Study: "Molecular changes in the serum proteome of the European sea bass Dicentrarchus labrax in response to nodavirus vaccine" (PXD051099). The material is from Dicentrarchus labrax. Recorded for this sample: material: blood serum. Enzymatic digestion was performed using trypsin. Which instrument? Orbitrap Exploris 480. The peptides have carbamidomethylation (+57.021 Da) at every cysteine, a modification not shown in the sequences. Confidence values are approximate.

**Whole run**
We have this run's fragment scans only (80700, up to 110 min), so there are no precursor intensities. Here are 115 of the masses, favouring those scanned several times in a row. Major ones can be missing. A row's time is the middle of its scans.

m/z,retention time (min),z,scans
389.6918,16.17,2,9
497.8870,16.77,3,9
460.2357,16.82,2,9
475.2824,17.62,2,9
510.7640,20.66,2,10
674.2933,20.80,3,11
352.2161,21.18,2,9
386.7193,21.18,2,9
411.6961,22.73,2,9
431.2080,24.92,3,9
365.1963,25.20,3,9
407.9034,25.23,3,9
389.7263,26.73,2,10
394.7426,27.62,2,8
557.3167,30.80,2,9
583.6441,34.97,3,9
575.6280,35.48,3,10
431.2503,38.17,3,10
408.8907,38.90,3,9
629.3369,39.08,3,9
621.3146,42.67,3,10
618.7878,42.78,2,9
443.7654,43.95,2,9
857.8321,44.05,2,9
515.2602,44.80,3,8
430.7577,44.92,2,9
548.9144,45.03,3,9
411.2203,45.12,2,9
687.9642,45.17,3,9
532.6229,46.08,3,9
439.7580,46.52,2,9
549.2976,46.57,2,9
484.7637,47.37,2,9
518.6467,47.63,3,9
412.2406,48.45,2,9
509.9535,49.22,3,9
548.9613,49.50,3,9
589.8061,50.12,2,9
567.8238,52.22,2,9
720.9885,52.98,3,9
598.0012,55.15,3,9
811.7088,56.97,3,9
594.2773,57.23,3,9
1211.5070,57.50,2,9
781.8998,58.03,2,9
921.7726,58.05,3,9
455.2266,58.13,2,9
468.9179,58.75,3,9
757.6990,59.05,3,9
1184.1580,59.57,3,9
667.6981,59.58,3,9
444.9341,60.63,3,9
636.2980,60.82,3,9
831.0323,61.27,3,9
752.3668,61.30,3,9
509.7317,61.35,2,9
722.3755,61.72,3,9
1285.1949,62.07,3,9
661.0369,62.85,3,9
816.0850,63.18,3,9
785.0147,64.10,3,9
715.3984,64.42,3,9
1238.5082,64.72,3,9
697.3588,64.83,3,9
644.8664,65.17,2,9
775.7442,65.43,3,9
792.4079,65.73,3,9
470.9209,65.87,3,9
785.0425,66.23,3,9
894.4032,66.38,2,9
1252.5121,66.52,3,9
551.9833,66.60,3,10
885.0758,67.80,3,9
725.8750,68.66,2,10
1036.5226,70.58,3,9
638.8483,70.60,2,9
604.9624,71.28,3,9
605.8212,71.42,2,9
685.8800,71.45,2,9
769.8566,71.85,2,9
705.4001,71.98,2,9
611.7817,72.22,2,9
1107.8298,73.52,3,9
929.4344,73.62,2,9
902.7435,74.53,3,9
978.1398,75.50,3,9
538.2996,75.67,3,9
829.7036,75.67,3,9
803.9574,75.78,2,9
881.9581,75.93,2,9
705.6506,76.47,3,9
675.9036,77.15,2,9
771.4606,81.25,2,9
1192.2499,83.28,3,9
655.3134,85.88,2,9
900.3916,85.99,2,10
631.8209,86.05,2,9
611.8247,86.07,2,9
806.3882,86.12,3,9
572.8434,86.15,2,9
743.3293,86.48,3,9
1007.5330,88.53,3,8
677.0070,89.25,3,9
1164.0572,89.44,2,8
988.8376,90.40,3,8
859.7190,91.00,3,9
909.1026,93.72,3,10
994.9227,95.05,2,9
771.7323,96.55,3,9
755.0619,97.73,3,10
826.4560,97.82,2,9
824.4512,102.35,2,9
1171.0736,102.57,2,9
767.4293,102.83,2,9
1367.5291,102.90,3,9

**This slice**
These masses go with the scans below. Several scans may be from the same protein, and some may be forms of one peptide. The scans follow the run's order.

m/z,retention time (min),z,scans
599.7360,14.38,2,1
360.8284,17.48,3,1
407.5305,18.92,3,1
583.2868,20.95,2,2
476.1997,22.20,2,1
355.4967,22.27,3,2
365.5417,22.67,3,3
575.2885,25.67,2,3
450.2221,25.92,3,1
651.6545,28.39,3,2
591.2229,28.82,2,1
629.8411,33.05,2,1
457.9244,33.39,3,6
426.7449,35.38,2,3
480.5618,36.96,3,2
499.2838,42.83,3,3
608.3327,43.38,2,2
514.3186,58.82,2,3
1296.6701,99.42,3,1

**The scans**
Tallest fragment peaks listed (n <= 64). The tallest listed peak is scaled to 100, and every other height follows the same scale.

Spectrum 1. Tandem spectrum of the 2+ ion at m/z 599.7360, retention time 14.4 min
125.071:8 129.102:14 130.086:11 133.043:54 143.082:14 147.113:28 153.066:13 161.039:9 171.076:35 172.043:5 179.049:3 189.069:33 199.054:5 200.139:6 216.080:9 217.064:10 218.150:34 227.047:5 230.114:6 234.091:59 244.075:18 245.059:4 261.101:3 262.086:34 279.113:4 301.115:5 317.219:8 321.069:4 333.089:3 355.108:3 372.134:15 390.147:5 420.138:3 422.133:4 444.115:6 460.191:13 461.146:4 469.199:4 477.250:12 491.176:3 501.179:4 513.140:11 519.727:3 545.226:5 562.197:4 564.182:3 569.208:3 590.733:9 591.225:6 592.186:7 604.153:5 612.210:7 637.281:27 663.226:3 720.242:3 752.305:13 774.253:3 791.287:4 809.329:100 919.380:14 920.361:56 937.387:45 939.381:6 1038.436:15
Fragment matches: y1-H2O = 129.102, y1-NH3 = 130.086, a1 = 133.043, y1 = 147.113, y2-H2O = 200.139, y2 = 218.150, int. TQ = 230.114, a2 = 234.091, b2-H2O = 244.075, b2 = 262.086, int. QGD = 301.115, y3 = 317.219, int. CC = 321.069, int. GDC = 333.089, b3-H2O = 372.134, b3 = 390.147, int. CCV = 420.138, y8-H2O^2 = 460.191, int. QGDC = 461.146, y8^2 = 469.199, y4 = 477.250, int. CCVA = 491.176, b5 = 562.197, p-H2O^2 = 590.733, p-NH3^2 = 591.225, y5 = 637.281, y6 = 752.305, y7 = 809.329, y8-H2O = 919.380, y8-NH3 = 920.361, y8 = 937.387, y9 = 1038.436
First choice: CTQGDCCVAK
Chance of being right: 99%
Protein: Complement component c3b, tandem duplicate 1 (LOC127354096, A0A8C4GSL5)

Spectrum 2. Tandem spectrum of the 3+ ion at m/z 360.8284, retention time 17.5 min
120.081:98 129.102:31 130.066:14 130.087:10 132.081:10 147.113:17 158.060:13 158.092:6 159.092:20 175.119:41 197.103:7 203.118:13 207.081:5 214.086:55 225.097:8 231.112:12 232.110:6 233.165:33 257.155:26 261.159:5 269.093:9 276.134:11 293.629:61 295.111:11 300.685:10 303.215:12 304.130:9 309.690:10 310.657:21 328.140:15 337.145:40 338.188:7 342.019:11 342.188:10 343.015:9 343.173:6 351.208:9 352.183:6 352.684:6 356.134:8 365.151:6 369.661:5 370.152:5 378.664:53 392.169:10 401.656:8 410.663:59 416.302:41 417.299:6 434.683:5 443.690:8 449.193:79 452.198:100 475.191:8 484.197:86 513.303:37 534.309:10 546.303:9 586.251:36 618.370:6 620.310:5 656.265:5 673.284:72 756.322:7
Fragment matches: Imm-F = 120.081, y1-NH3 = 158.092, y1 = 175.119, y4^2 = 225.097, a2 = 233.165, b2 = 261.159, y5^2 = 293.629, int. FM(+15.99) = 295.111, y6-H2O^2 = 328.140, y6^2 = 337.145, y7-CH4SO^2 = 378.664, y3 = 392.169, y7-H2O^2 = 401.656, y7^2 = 410.663, y4 = 449.193, y8-CH4SO^2 = 452.198, y8-H2O^2 = 475.191, y8^2 = 484.197, y5 = 586.251, y6 = 673.284, y7-CH4SO = 756.322
First choice: LFM(+15.99)SHGGCR
Chance of being right: 99%
Protein: Complement component c3b, tandem duplicate 1 (LOC127354096, A0A8C4GSL5)

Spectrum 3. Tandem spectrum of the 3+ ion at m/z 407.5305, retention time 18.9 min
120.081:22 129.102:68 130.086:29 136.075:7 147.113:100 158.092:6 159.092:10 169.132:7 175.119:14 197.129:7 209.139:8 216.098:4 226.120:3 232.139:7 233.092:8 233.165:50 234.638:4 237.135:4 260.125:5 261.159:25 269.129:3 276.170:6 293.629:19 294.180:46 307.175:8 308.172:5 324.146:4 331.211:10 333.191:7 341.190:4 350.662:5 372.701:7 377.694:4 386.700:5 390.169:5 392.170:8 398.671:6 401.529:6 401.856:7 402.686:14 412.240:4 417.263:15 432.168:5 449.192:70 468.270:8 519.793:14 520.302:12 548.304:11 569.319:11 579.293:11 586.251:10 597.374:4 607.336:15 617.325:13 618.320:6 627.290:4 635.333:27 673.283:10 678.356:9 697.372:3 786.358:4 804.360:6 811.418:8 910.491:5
Against scan 2, this peptide measures about 140.11 Da heavier. Shared peaks include that scan's y1, y3, y4, y5, y5^2 and y6.
Fragment matches: Imm-F = 120.081, y1-NH3 = 158.092, y1 = 175.119, y5^2 = 293.629, b6-H2O^2 = 377.694, b6^2 = 386.700, y3 = 392.170, p-H2O^3 = 401.529, p-NH3^3 = 401.856, b3 = 417.263, y4-NH3 = 432.168, y4 = 449.192, b4 = 548.304, y5 = 586.251, a5 = 607.336, b5-H2O = 617.325, b5 = 635.333, y6 = 673.283
First choice: RLFMSHGGCR
Chance of being right: 99%
Protein: Complement component c3b, tandem duplicate 1 (LOC127354096, A0A8C4GSL5)

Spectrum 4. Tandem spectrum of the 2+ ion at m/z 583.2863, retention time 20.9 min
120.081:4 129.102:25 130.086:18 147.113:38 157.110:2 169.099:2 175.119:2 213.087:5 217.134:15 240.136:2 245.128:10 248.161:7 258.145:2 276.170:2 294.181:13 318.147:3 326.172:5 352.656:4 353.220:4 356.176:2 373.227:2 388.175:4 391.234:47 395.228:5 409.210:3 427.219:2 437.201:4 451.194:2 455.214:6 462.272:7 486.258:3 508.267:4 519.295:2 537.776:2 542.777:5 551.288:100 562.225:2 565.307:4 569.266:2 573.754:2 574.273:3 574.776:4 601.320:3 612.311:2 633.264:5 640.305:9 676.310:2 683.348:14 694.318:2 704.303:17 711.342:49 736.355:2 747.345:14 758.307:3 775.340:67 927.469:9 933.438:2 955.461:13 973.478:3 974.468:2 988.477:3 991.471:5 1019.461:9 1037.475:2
Fragment matches: Imm-F = 120.081, y1-H2O = 129.102, y1-NH3 = 130.086, y1 = 147.113, int. AP = 169.099, int. PF-CO = 217.134, int. AAP = 240.136, int. PF = 245.128, y2-H2O = 276.170, y2 = 294.181, b6^2 = 352.656, b7^2 = 388.175, y3 = 391.234, y4 = 462.272, p-CH4SO^2 = 551.288, b4 = 562.225, b5-CH4SO = 569.266, p-NH3^2 = 574.776, b5 = 633.264, b6-CH4SO = 640.305, a6 = 676.310, b6 = 704.303, b7-CH4SO = 711.342, a7 = 747.345, b7-NH3 = 758.307, b7 = 775.340, b9-CH4SO = 955.461, a9 = 991.471, b9 = 1019.461
First choice: RM(+15.99)EEAAAPFK
Chance of being right: 99%
Protein: Complement component c3b, tandem duplicate 1 (LOC127354096, A0A8C4GSL5)

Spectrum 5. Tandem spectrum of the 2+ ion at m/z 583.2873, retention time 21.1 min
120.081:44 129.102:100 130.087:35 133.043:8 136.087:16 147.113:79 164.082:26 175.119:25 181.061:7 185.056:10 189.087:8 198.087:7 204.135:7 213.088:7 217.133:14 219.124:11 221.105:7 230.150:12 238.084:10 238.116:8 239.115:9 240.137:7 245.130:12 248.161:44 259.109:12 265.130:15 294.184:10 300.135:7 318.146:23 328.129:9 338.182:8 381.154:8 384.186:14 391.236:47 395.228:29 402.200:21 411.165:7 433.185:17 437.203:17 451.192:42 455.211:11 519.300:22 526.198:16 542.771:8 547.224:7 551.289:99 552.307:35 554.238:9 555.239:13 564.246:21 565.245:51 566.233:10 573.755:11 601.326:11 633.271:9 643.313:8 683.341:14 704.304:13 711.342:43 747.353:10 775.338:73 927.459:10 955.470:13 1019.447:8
The same precursor as scan 4 and at about the same time. Recurring here: that scan's b5, b6, b7, b9, y1, y2 and y3.
Fragment matches: Imm-F = 120.081, y1-H2O = 129.102, y1-NH3 = 130.087, y1 = 147.113, y2 = 294.184, y3 = 391.236, b3 = 433.185, p-CH4SO^2 = 551.289, b5 = 633.271, b6 = 704.304, b7-CH4SO = 711.342, b7 = 775.338, b9-CH4SO = 955.470, b9 = 1019.447
First choice: RM(+15.99)EEAAAPFK
Chance of being right: 99%
Protein: Complement component c3b, tandem duplicate 1 (LOC127354096, A0A8C4GSL5)

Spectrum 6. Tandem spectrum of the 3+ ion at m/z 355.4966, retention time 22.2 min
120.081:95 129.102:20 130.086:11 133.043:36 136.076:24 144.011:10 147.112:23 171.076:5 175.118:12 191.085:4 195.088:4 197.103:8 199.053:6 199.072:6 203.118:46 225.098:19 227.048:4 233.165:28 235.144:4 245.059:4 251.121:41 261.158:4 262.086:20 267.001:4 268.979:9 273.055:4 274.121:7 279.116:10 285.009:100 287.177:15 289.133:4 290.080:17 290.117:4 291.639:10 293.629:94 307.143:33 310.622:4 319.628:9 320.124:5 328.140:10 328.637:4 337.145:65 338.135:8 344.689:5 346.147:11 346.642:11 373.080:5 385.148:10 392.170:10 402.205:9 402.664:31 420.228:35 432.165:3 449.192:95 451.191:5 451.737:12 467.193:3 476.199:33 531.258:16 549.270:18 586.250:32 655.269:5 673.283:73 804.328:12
Relative to scan 2, the neutral mass is about 16.00 Da lighter. Shared peaks include that scan's y1, y3, y4, y4^2, y5, y5^2, y6 and y6^2. Moved by the same mass, divided by the ion's charge: that scan's y7^2 to 402.664, y8^2 to 476.199.
Fragment matches: Imm-F = 120.081, Imm-C(cam) = 133.043, y1 = 175.118, int. HG = 195.088, y4^2 = 225.098, a2 = 233.165, int. FM-CO = 251.121, b2 = 261.158, int. FM = 279.116, y5^2 = 293.629, y6-H2O^2 = 328.140, y6^2 = 337.145, y3 = 392.170, y7^2 = 402.664, y4-NH3 = 432.165, y4 = 449.192, y8-H2O^2 = 467.193, y8^2 = 476.199, y5 = 586.250, y6-H2O = 655.269, y6 = 673.283, y7 = 804.328
First choice: LFMSHGGCR
Chance of being right: 99%
Protein: Complement component c3b, tandem duplicate 1 (LOC127354096, A0A8C4GSL5)

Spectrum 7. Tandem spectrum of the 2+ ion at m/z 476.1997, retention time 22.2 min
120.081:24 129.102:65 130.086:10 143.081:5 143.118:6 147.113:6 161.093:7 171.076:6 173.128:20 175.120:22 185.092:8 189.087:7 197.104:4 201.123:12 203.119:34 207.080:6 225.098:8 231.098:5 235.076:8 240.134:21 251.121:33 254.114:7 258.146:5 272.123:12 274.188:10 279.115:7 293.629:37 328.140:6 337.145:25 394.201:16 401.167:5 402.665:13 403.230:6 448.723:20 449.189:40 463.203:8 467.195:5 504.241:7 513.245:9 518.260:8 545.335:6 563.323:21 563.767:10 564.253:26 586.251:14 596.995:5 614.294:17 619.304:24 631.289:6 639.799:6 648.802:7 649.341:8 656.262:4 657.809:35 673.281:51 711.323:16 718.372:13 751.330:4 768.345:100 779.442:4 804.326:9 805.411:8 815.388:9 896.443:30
Against scan 6, this peptide measures about 113.08 Da lighter. Shared peaks include scan 6's y4, y4^2, y5, y5^2, y6, y6^2, y7 and y7^2.
Fragment matches: Imm-F = 120.081, y1 = 175.120, y4^2 = 225.098, a2 = 251.121, b2 = 279.115, y5^2 = 293.629, y6-H2O^2 = 328.140, y6^2 = 337.145, y7^2 = 402.665, y4 = 449.189, p-H2O^2 = 467.195, y5 = 586.251, y6-NH3 = 656.262, y6 = 673.281, y7 = 804.326
First choice: FMSHGGCR
Chance of being right: 98%
Protein: Complement component c3b, tandem duplicate 1 (LOC127354096, A0A8C4GSL5)

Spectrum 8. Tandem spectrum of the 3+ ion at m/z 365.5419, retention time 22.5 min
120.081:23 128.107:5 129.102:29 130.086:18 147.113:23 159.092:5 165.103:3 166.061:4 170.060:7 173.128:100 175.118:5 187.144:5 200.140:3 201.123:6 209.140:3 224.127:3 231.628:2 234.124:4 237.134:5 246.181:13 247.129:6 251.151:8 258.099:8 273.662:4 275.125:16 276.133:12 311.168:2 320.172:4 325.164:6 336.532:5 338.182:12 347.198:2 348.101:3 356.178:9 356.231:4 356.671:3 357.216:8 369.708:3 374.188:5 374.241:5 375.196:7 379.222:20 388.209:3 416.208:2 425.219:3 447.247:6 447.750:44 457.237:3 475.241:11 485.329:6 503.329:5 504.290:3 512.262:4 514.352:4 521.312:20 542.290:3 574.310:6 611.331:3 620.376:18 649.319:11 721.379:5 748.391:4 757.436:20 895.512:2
Fragment matches: Imm-F = 120.081, y1-H2O = 129.102, y1-NH3 = 130.086, y1 = 147.113, a2 = 173.128, b2 = 201.123, int. HV-CO = 209.140, int. HV = 237.134, y2 = 246.181, int. HH-CO = 247.129, int. LH = 251.151, int. HH = 275.125, int. FQ = 276.133, b3-H2O = 320.172, y8^3 = 336.532, b3 = 338.182, y3-H2O = 356.231, y3-NH3 = 357.216, y3 = 374.241, y6^2 = 379.222, int. LHH = 388.209, b7^2 = 425.219, a4 = 447.247, y7^2 = 447.750, b4 = 475.241, y8^2 = 504.290, int. HVFQ = 512.262, y4 = 521.312, b5 = 574.310, y5 = 620.376, b6 = 721.379, y6 = 757.436
First choice: SLHHVFQVK
Chance of being right: 99%
Protein: Complement component c3b, tandem duplicate 1 (LOC127354096, A0A8C4GSL5)

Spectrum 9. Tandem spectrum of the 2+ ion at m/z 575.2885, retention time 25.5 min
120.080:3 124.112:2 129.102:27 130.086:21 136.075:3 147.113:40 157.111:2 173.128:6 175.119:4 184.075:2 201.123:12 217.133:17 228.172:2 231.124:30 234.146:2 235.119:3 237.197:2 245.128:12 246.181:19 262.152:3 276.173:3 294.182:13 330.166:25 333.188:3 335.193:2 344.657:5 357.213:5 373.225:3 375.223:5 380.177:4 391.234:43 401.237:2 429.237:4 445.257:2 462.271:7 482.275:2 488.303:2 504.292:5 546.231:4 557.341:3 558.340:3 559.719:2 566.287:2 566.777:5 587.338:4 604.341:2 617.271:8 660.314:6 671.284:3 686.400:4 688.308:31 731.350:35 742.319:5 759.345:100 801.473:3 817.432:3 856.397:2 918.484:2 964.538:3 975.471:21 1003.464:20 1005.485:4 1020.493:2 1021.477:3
Against scan 4, the neutral mass is about 16.00 Da lighter. Shared peaks include that scan's y1, y2, y3 and y4. Moved by the same mass, divided by the ion's charge: that scan's b4 to 546.231, b5 to 617.271, b6 to 688.308, b6^2 to 344.657, b7 to 759.345.
Fragment matches: Imm-F = 120.080, y1-H2O = 129.102, y1-NH3 = 130.086, y1 = 147.113, int. PF-CO = 217.133, int. PF = 245.128, y2-H2O = 276.173, y2 = 294.182, b6^2 = 344.657, y3-H2O = 373.225, b7^2 = 380.177, y3 = 391.234, y4 = 462.271, b4 = 546.231, p-H2O^2 = 566.287, p-NH3^2 = 566.777, y6 = 604.341, b5 = 617.271, a6 = 660.314, b6-NH3 = 671.284, b6 = 688.308, a7 = 731.350, b7-NH3 = 742.319, b7 = 759.345, b8 = 856.397, a9 = 975.471, b9 = 1003.464
First choice: RMEEAAAPFK
Chance of being right: 99%
Protein: Complement component c3b, tandem duplicate 1 (LOC127354096, A0A8C4GSL5)

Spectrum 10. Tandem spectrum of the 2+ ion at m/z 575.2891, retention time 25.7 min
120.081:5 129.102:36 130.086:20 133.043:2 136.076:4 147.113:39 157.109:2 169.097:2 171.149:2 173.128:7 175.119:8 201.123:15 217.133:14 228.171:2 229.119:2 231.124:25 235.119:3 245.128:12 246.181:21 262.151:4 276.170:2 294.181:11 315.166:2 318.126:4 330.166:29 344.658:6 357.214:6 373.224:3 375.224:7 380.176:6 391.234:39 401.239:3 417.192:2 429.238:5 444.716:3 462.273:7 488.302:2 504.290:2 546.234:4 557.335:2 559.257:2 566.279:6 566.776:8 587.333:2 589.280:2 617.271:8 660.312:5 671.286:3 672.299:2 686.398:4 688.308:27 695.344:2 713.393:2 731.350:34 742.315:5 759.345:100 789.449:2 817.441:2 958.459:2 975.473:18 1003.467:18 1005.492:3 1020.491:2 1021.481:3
Same precursor as scan 9 and at about the same time. Shared peaks include scan 9's b6^2, b7, b7^2, b9, y1, y2, y3 and y4.
Fragment matches: Imm-F = 120.081, y1-H2O = 129.102, y1-NH3 = 130.086, y1 = 147.113, int. AP = 169.097, int. PF-CO = 217.133, int. PF = 245.128, y2-H2O = 276.170, y2 = 294.181, b6^2 = 344.658, y3-H2O = 373.224, b7^2 = 380.176, y3 = 391.234, b3 = 417.192, y4 = 462.273, b4 = 546.234, p-H2O^2 = 566.279, p-NH3^2 = 566.776, a5 = 589.280, b5 = 617.271, a6 = 660.312, b6-NH3 = 671.286, b6 = 688.308, a7 = 731.350, b7-NH3 = 742.315, b7 = 759.345, a9 = 975.473, b9 = 1003.467
First choice: RMEEAAAPFK
Chance of being right: 99%
Protein: Complement component c3b, tandem duplicate 1 (LOC127354096, A0A8C4GSL5)

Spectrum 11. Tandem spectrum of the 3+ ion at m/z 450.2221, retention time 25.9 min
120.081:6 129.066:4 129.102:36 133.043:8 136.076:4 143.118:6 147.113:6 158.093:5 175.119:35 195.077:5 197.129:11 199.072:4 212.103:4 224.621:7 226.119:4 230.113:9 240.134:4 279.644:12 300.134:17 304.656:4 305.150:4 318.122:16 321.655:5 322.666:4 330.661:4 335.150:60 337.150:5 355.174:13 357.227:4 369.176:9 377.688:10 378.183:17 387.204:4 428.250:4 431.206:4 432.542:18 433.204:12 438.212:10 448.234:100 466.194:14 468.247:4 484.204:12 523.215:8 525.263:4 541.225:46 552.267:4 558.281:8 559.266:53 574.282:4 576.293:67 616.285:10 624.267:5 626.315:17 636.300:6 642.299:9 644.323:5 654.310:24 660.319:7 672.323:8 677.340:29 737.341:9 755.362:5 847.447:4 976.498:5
Fragment matches: Imm-C(cam) = 133.043, y1-NH3 = 158.093, y1 = 175.119, int. TQ-H2O = 212.103, y3^2 = 224.621, int. TQ = 230.113, y2-NH3 = 318.122, y5-NH3^2 = 330.661, y2 = 335.150, b7-H2O^2 = 378.183, y6-NH3^2 = 387.204, int. KEGL = 428.250, y3-NH3 = 431.206, y3 = 448.234, b4-H2O = 484.204, b5-H2O = 541.225, y4-H2O = 558.281, y4-NH3 = 559.266, y4 = 576.293, a6 = 644.323, b6-H2O = 654.310, y5-NH3 = 660.319, b6 = 672.323, y5 = 677.340, b7-H2O = 755.362, y7 = 847.447, y8 = 976.498
First choice: EDKEGLTQICR
Chance of being right: 99%
Protein: Complement component c3b, tandem duplicate 1 (LOC127354096, A0A8C4GSL5)

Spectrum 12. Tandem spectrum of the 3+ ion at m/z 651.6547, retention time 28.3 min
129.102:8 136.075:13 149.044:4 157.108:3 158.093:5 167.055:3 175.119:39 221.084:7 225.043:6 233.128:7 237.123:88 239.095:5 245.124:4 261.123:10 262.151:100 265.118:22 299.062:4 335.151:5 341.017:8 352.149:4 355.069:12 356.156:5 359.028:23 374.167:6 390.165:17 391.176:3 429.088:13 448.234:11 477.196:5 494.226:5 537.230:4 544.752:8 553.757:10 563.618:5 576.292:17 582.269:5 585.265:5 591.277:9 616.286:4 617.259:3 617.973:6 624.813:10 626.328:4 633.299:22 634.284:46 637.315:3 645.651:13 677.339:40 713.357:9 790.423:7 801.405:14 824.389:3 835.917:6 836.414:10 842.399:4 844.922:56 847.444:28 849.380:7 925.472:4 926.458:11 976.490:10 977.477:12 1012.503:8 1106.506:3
Compared with scan 11, this peptide measures about 604.30 Da heavier. Recurring here: that scan's y1, y2, y3, y4, y5, y7 and y8.
Fragment matches: Imm-Y = 136.075, y1-H2O = 157.108, y1-NH3 = 158.093, y1 = 175.119, a2 = 237.123, b2 = 265.118, y2 = 335.151, b3 = 352.149, y3 = 448.234, b9-H2O^2 = 544.752, b9^2 = 553.757, y14^3 = 563.618, y4 = 576.292, b10^2 = 582.269, y15^3 = 617.973, int. PREDK = 626.328, p-H2O^3 = 645.651, y5 = 677.339, y6 = 790.423, y13^2 = 801.405, y14-H2O^2 = 835.917, y14-NH3^2 = 836.414, y14^2 = 844.922, y7 = 847.444, b7 = 849.380, y15^2 = 926.458, y8 = 976.490, b8 = 977.477, b9 = 1106.506
First choice: TYSPREDKEGLTQICR
Chance of being right: 99%
Protein: Complement component c3b, tandem duplicate 1 (LOC127354096, A0A8C4GSL5)

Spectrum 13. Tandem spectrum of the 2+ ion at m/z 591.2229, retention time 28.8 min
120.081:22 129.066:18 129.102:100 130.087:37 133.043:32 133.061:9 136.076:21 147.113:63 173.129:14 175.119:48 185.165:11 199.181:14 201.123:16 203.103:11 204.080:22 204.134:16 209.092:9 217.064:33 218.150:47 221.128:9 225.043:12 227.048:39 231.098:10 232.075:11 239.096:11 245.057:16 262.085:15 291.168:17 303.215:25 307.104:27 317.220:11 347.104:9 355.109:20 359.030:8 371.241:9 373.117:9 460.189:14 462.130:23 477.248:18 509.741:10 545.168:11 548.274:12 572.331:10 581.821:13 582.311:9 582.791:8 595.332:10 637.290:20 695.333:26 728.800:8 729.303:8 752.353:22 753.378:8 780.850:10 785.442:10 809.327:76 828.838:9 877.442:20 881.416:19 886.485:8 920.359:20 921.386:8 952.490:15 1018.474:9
Compared with scan 1, this peptide measures about 17.03 Da lighter. Recurring here: that scan's b2, y1, y2, y3, y4 and y7. Moved by the same mass: scan 1's b3 to 373.117, b5 to 545.168, y8 to 920.359.
Fragment matches: y1-H2O = 129.102, y1-NH3 = 130.087, a1 = 133.043, y1 = 147.113, y2-NH3 = 201.123, y2 = 218.150, b2 = 262.085, y3 = 317.220, b3-H2O = 355.109, b3 = 373.117, y4 = 477.248, b5 = 545.168, y7 = 809.327, y8 = 920.359
First choice: CTQ(-17.03)GDCCVAK
Chance of being right: 65%
Could also be: something else (35%)
Protein: Complement component c3b, tandem duplicate 1 (LOC127354096, A0A8C4GSL5), if the peptide is right

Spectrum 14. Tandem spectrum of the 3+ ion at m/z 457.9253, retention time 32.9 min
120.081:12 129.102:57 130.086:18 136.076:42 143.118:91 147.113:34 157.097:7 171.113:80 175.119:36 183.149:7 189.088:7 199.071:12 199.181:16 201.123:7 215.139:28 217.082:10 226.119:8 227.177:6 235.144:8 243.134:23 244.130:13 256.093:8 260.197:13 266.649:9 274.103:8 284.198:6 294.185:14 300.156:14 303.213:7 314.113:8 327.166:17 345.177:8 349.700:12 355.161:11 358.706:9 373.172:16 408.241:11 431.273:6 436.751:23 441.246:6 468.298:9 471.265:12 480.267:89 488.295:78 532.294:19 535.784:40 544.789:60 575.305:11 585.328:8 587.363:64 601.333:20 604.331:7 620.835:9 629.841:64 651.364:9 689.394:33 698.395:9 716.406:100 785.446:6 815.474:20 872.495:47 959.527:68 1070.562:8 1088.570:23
Fragment matches: int. GV-CO = 129.102, a2 = 143.118, int. GV = 157.097, b2 = 171.113, y1 = 175.119, int. ES-CO = 189.088, int. ES-H2O = 199.071, int. LE-CO = 215.139, int. ES = 217.082, int. SGV-H2O = 226.119, int. LE = 243.134, int. SGV = 244.130, int. ESG-H2O = 256.093, int. ESG = 274.103, b3 = 284.198, y5^2 = 294.185, int. GLE = 300.156, y2 = 303.213, y6-H2O^2 = 349.700, y6^2 = 358.706, int. ESGV = 373.172, y7^2 = 408.241, y3 = 431.273, y8^2 = 436.751, y4-NH3 = 471.265, y9^2 = 480.267, y4 = 488.295, y10-H2O^2 = 535.784, y10^2 = 544.789, y5 = 587.363, y11^2 = 601.333, y12-H2O^2 = 620.835, y12^2 = 629.841, y6-H2O = 698.395, y6 = 716.406, y7 = 815.474, y8 = 872.495, y9 = 959.527, y10-H2O = 1070.562, y10 = 1088.570
First choice: LGLESGVEVGQKR
Chance of being right: 99%
Protein: Complement component c3b, tandem duplicate 1 (LOC127354096, A0A8C4GSL5)

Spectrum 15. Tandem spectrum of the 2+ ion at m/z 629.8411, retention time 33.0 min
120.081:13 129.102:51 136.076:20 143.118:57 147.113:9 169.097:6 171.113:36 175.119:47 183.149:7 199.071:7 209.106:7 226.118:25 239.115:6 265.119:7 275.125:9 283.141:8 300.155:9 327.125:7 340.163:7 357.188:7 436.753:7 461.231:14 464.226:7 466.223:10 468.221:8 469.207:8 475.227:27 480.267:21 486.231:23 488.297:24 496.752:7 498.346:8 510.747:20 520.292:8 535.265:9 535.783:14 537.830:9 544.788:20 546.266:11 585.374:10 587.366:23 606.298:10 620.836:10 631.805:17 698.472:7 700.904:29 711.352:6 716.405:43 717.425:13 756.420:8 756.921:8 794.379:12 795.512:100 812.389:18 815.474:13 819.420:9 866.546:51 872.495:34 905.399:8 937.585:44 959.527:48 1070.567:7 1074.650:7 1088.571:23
Compared with scan 14, the neutral mass is about 113.09 Da lighter. The peaks in common include scan 14's y6, y7, y8, y8^2, y9, y9^2, y10 and y10^2. Shifted by that mass: that scan's b3 to 171.113 (b2 here).
Fragment matches: a2 = 143.118, b2 = 171.113, y1 = 175.119, b3 = 300.155, y8^2 = 436.753, y9^2 = 480.267, y4 = 488.297, y10-H2O^2 = 535.783, y10^2 = 544.788, y5 = 587.366, p-H2O^2 = 620.836, y6 = 716.405, y7 = 815.474, y8 = 872.495, y9 = 959.527, y10-H2O = 1070.567, y10 = 1088.571
First choice: GLESGVEVGQKR
Chance of being right: 99%
Protein: Complement component c3b, tandem duplicate 1 (LOC127354096, A0A8C4GSL5)

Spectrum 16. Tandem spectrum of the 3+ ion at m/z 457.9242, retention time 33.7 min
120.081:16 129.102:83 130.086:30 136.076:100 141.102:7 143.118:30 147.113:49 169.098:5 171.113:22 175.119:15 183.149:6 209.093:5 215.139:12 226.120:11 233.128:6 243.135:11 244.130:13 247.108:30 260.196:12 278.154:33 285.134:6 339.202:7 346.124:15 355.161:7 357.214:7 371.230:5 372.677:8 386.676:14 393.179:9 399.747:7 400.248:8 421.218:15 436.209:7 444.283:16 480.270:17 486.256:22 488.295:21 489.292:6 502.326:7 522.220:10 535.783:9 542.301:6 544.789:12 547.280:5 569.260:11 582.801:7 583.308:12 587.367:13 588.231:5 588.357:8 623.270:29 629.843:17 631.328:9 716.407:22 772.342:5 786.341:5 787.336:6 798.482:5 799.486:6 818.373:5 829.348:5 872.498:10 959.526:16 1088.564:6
The same precursor as scan 14. Recurring here: scan 14's y5, y6, y8, y9, y9^2, y10, y10^2 and y12^2.
Fragment matches: a2 = 143.118, b2 = 171.113, y1 = 175.119, int. SGV-H2O = 226.120, int. SGV = 244.130, y9^2 = 480.270, y4 = 488.295, y10-H2O^2 = 535.783, y10^2 = 544.789, y5 = 587.367, y12^2 = 629.843, y6 = 716.407, y8 = 872.498, y9 = 959.526, y10 = 1088.564
First choice: LGLESGVEVGQKR
Chance of being right: 99%
Protein: Complement component c3b, tandem duplicate 1 (LOC127354096, A0A8C4GSL5)

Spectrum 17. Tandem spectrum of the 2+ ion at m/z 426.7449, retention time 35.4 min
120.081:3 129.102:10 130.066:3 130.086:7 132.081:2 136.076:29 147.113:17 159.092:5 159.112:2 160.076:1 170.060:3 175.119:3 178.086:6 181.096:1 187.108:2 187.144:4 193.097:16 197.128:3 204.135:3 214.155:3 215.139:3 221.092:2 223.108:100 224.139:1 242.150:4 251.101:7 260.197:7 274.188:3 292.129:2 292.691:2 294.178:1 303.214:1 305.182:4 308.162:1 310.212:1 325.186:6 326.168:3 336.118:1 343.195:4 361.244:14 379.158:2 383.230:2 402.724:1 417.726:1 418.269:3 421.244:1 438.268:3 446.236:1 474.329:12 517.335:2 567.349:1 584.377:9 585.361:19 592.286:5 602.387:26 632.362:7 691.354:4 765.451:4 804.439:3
Fragment matches: y1-H2O = 129.102, y1-NH3 = 130.086, Imm-Y = 136.076, y1 = 147.113, int. IT-CO = 187.144, int. IT-H2O = 197.128, int. QI-CO = 214.155, int. IT = 215.139, a2 = 223.108, int. QI = 242.150, b2 = 251.101, y2 = 260.197, int. YQ = 292.129, y5-H2O^2 = 292.691, int. QIT-H2O = 325.186, int. QIT = 343.195, y3 = 361.244, b3 = 379.158, y6^2 = 383.230, y4 = 474.329, y5-H2O = 584.377, y5-NH3 = 585.361, y5 = 602.387, y6 = 765.451
First choice: SYQITIK
Chance of being right: 99%
Protein: Complement component c3b, tandem duplicate 1 (LOC127354096, A0A8C4GSL5)

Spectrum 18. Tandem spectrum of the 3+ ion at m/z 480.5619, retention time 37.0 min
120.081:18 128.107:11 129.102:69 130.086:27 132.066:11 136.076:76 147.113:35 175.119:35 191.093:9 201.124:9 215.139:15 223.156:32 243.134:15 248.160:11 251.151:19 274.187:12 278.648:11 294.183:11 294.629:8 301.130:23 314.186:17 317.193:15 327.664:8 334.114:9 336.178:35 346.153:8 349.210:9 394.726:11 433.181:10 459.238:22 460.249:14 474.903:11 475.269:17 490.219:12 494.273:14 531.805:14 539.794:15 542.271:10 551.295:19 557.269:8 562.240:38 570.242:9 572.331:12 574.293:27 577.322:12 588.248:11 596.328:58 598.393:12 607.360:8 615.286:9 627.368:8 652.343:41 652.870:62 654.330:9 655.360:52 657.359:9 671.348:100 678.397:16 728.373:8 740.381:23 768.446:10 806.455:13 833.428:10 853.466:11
Fragment matches: Imm-F = 120.081, Imm-Y = 136.076, y1 = 175.119, b2 = 301.130, y3 = 317.193, y5 = 551.295, b4 = 562.240, y6 = 652.343
First choice: YHFNPETAYAAR
Chance of being right: 99%
Protein: Complement component c3b, tandem duplicate 1 (LOC127354096, A0A8C4GSL5)
Likely interfering peptide: CGKIPVIPNGEVR [z=3] - y2 = 274.187, b3 = 346.153, b4 = 459.238, y4 = 460.249, y5 = 574.293, b6 = 655.360, y6 = 671.348, b7 = 768.446

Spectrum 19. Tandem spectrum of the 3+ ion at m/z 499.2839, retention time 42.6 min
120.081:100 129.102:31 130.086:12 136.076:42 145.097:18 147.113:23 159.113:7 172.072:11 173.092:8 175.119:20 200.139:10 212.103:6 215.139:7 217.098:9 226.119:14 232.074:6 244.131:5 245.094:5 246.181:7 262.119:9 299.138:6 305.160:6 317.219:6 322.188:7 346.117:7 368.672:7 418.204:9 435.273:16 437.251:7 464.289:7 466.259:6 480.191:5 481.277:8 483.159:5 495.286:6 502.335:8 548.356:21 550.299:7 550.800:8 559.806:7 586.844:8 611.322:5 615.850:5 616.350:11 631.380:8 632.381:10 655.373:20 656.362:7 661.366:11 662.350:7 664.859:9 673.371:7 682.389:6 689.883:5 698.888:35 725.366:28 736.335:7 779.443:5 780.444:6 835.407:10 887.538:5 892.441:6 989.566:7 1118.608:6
Fragment matches: Imm-F = 120.081, a2 = 159.113, y1 = 175.119, b5^2 = 305.160, y2 = 322.188, b7^2 = 418.204, y3 = 435.273, y10^3 = 437.251, y11^3 = 466.259, y4 = 548.356, y9^2 = 586.844, y10^2 = 655.373, b11^2 = 661.366, y11-H2O^2 = 689.883, y11^2 = 698.888, b7 = 835.407, y7 = 887.538
First choice: VSHREPEILIFR
Chance of being right: 99%
Protein: Complement component c3b, tandem duplicate 1 (LOC127354096, A0A8C4GSL5)

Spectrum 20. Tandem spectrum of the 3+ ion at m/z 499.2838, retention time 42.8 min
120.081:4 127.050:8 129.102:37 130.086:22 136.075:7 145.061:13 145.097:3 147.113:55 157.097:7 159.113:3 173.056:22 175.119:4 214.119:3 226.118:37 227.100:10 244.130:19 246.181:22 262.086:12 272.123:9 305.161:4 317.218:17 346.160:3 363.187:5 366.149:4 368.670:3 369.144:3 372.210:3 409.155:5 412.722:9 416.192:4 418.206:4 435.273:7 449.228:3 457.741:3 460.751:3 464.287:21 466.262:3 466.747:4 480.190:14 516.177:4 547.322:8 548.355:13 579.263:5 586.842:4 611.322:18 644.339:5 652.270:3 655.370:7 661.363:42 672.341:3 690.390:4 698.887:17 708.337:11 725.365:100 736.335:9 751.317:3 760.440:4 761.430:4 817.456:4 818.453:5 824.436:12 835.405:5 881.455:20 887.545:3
Same precursor as scan 19 and at about the same time. Recurring here: scan 19's b11^2, y1, y3, y4, y9^2, y10^2, y11^2 and y11^3.
Fragment matches: Imm-F = 120.081, a2 = 159.113, y1 = 175.119, b5^2 = 305.161, b7^2 = 418.206, y3 = 435.273, y11^3 = 466.262, y4 = 548.355, y9^2 = 586.842, y10^2 = 655.370, b11^2 = 661.363, y11^2 = 698.887, b7 = 835.405
First choice: VSHREPEILIFR
Chance of being right: 99%
Protein: Complement component c3b, tandem duplicate 1 (LOC127354096, A0A8C4GSL5)

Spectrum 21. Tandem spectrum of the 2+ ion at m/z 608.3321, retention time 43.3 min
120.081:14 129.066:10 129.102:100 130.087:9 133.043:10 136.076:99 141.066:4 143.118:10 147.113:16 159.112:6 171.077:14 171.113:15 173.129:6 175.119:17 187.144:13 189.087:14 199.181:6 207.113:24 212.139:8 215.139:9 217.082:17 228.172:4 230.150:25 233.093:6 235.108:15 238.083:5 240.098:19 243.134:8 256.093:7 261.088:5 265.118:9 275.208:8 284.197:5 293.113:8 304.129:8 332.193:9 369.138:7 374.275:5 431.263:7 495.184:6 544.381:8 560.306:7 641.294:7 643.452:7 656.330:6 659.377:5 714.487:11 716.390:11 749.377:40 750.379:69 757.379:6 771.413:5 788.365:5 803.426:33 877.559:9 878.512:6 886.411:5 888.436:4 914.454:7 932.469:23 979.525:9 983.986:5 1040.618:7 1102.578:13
Compared with scan 16, this peptide measures about 156.10 Da lighter. The peaks in common include scan 16's b2. Moved by the same mass: that scan's y4 to 332.193 (y3 here), y5 to 431.263 (y4 here), y6 to 560.306 (y5 here), y8 to 716.390 (y7 here), y9 to 803.426 (y8 here).
Fragment matches: y1-H2O = 129.102, y1-NH3 = 130.087, a2 = 143.118, y1 = 147.113, b2 = 171.113, b3 = 284.197, y3 = 332.193, y4 = 431.263, y5 = 560.306, y6 = 659.377, y7 = 716.390, y8 = 803.426, y9-H2O = 914.454, y9 = 932.469, y11 = 1102.578
First choice: LGLESGVEVGQK
Chance of being right: 99%
Protein: Complement component c3b, tandem duplicate 1 (LOC127354096, A0A8C4GSL5)

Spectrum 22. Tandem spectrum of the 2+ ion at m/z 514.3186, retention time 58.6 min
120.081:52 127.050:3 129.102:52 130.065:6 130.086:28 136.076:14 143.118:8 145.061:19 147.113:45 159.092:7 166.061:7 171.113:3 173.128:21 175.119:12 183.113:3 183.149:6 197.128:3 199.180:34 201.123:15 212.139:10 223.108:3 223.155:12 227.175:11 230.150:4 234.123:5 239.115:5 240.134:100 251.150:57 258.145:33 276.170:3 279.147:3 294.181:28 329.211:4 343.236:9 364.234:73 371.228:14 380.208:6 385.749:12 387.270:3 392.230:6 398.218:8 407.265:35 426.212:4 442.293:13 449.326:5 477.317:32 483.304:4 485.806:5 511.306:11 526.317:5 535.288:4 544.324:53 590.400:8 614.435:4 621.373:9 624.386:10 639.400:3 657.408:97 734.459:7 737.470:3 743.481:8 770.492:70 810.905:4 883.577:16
Fragment matches: Imm-F = 120.081, b2-H2O = 127.050, y1-H2O = 129.102, y1-NH3 = 130.086, b2 = 145.061, y1 = 147.113, int. SL-CO = 173.128, int. SL-H2O = 183.113, int. LI-CO = 199.180, int. SL = 201.123, int. IH-CO = 223.155, int. LI = 227.175, a3 = 230.150, b3-H2O = 240.134, int. IH = 251.150, b3 = 258.145, y2-H2O = 276.170, y2 = 294.181, y5^2 = 329.211, a4 = 343.236, int. IIH = 364.234, b4 = 371.228, y6^2 = 385.749, int. HLF = 398.218, y3 = 407.265, y7^2 = 442.293, int. LIIH = 477.317, y8^2 = 485.806, int. IHLF = 511.306, y4-H2O = 526.317, y4 = 544.324, b6 = 621.373, y5 = 657.408, b7 = 734.459, y6 = 770.492, y7 = 883.577
First choice: GSLIIHLFK
Chance of being right: 99%
Protein: Complement component c3b, tandem duplicate 1 (LOC127354096, A0A8C4GSL5)

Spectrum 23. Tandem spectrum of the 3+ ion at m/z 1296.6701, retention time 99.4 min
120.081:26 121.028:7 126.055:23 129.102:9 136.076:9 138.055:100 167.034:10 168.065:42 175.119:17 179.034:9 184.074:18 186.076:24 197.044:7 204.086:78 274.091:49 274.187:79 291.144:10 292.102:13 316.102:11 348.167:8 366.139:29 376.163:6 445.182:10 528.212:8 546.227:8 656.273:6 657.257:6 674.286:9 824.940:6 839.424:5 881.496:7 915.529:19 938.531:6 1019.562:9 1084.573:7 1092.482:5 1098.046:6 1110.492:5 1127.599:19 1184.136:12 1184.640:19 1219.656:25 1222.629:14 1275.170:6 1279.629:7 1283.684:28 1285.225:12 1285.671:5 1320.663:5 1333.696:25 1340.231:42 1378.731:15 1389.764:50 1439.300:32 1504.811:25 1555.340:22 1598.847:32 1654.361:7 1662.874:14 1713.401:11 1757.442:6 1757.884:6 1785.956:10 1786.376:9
Fragment matches: Imm-F = 120.081, Imm-Y = 136.076, y1 = 175.119, y2 = 274.187, a5 = 348.167, b5 = 376.163, b6-H2O = 445.182, b7-H2O = 546.227, b8-H2O = 674.286, y15^2 = 824.940, y16^2 = 881.496, y8 = 915.529, y18^2 = 1019.562, b12-H2O = 1092.482, b12 = 1110.492, y20^2 = 1127.599, y21^2 = 1184.136, y11 = 1184.640, y22^2 = 1219.656, y23-NH3^2 = 1275.170, y23^2 = 1283.684, y24^2 = 1340.231, y13 = 1378.731, y25^2 = 1389.764, y26^2 = 1439.300, y27^2 = 1504.811, y28^2 = 1555.340, y29^2 = 1598.847, y30-NH3^2 = 1654.361, y30^2 = 1662.874, y31^2 = 1713.401
First choice: GGGFGSTQSTMVVLQALSEYLINRPPPGDLSLNVDVR
Chance of being right: 99%
Protein: Complement component c3b, tandem duplicate 1 (LOC127354096, A0A8C4GSL5)

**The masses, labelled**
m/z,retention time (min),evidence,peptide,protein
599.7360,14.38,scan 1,CTQGDCCVAK,"Complement component c3b, tandem duplicate 1 (A0A8C4GSL5)"
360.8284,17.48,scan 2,LFM(+15.99)SHGGCR,"Complement component c3b, tandem duplicate 1 (A0A8C4GSL5)"
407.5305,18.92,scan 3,RLFMSHGGCR,"Complement component c3b, tandem duplicate 1 (A0A8C4GSL5)"
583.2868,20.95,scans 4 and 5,RM(+15.99)EEAAAPFK,"Complement component c3b, tandem duplicate 1 (A0A8C4GSL5)"
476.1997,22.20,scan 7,FMSHGGCR,"Complement component c3b, tandem duplicate 1 (A0A8C4GSL5)"
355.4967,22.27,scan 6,LFMSHGGCR,"Complement component c3b, tandem duplicate 1 (A0A8C4GSL5)"
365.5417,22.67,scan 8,SLHHVFQVK,"Complement component c3b, tandem duplicate 1 (A0A8C4GSL5)"
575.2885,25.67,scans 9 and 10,RMEEAAAPFK,"Complement component c3b, tandem duplicate 1 (A0A8C4GSL5)"
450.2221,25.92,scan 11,EDKEGLTQICR,"Complement component c3b, tandem duplicate 1 (A0A8C4GSL5)"
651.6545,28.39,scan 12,TYSPREDKEGLTQICR,"Complement component c3b, tandem duplicate 1 (A0A8C4GSL5)"
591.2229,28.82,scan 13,CTQ(-17.03)GDCCVAK (uncertain),"Complement component c3b, tandem duplicate 1 (A0A8C4GSL5), if the peptide is right"
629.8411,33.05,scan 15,GLESGVEVGQKR,"Complement component c3b, tandem duplicate 1 (A0A8C4GSL5)"
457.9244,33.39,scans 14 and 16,LGLESGVEVGQKR,"Complement component c3b, tandem duplicate 1 (A0A8C4GSL5)"
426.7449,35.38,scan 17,SYQITIK,"Complement component c3b, tandem duplicate 1 (A0A8C4GSL5)"
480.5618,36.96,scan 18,YHFNPETAYAAR,"Complement component c3b, tandem duplicate 1 (A0A8C4GSL5)"
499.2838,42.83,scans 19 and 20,VSHREPEILIFR,"Complement component c3b, tandem duplicate 1 (A0A8C4GSL5)"
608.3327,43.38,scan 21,LGLESGVEVGQK,"Complement component c3b, tandem duplicate 1 (A0A8C4GSL5)"
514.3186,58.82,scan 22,GSLIIHLFK,"Complement component c3b, tandem duplicate 1 (A0A8C4GSL5)"
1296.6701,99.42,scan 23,GGGFGSTQSTMVVLQALSEYLINRPPPGDLSLNVDVR,"Complement component c3b, tandem duplicate 1 (A0A8C4GSL5)"

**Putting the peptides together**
- Scans 1, 2, 3, 4, 5, 6, 7, 8, 9, 10, 11, 12, 14, 15, 16, 17, 18, 19, 20, 21, 22 and 23: 16 peptides of Complement component c3b, tandem duplicate 1 (LOC127354096, A0A8C4GSL5). These scans cover residues 1363-1372, 1381-1417, 1426-1437, 1500-1506, 1559-1579, 1609-1624, 1630-1639, 1657-1665 and 1687-1708 of its 1784 residues. Scan 13 may belong here too.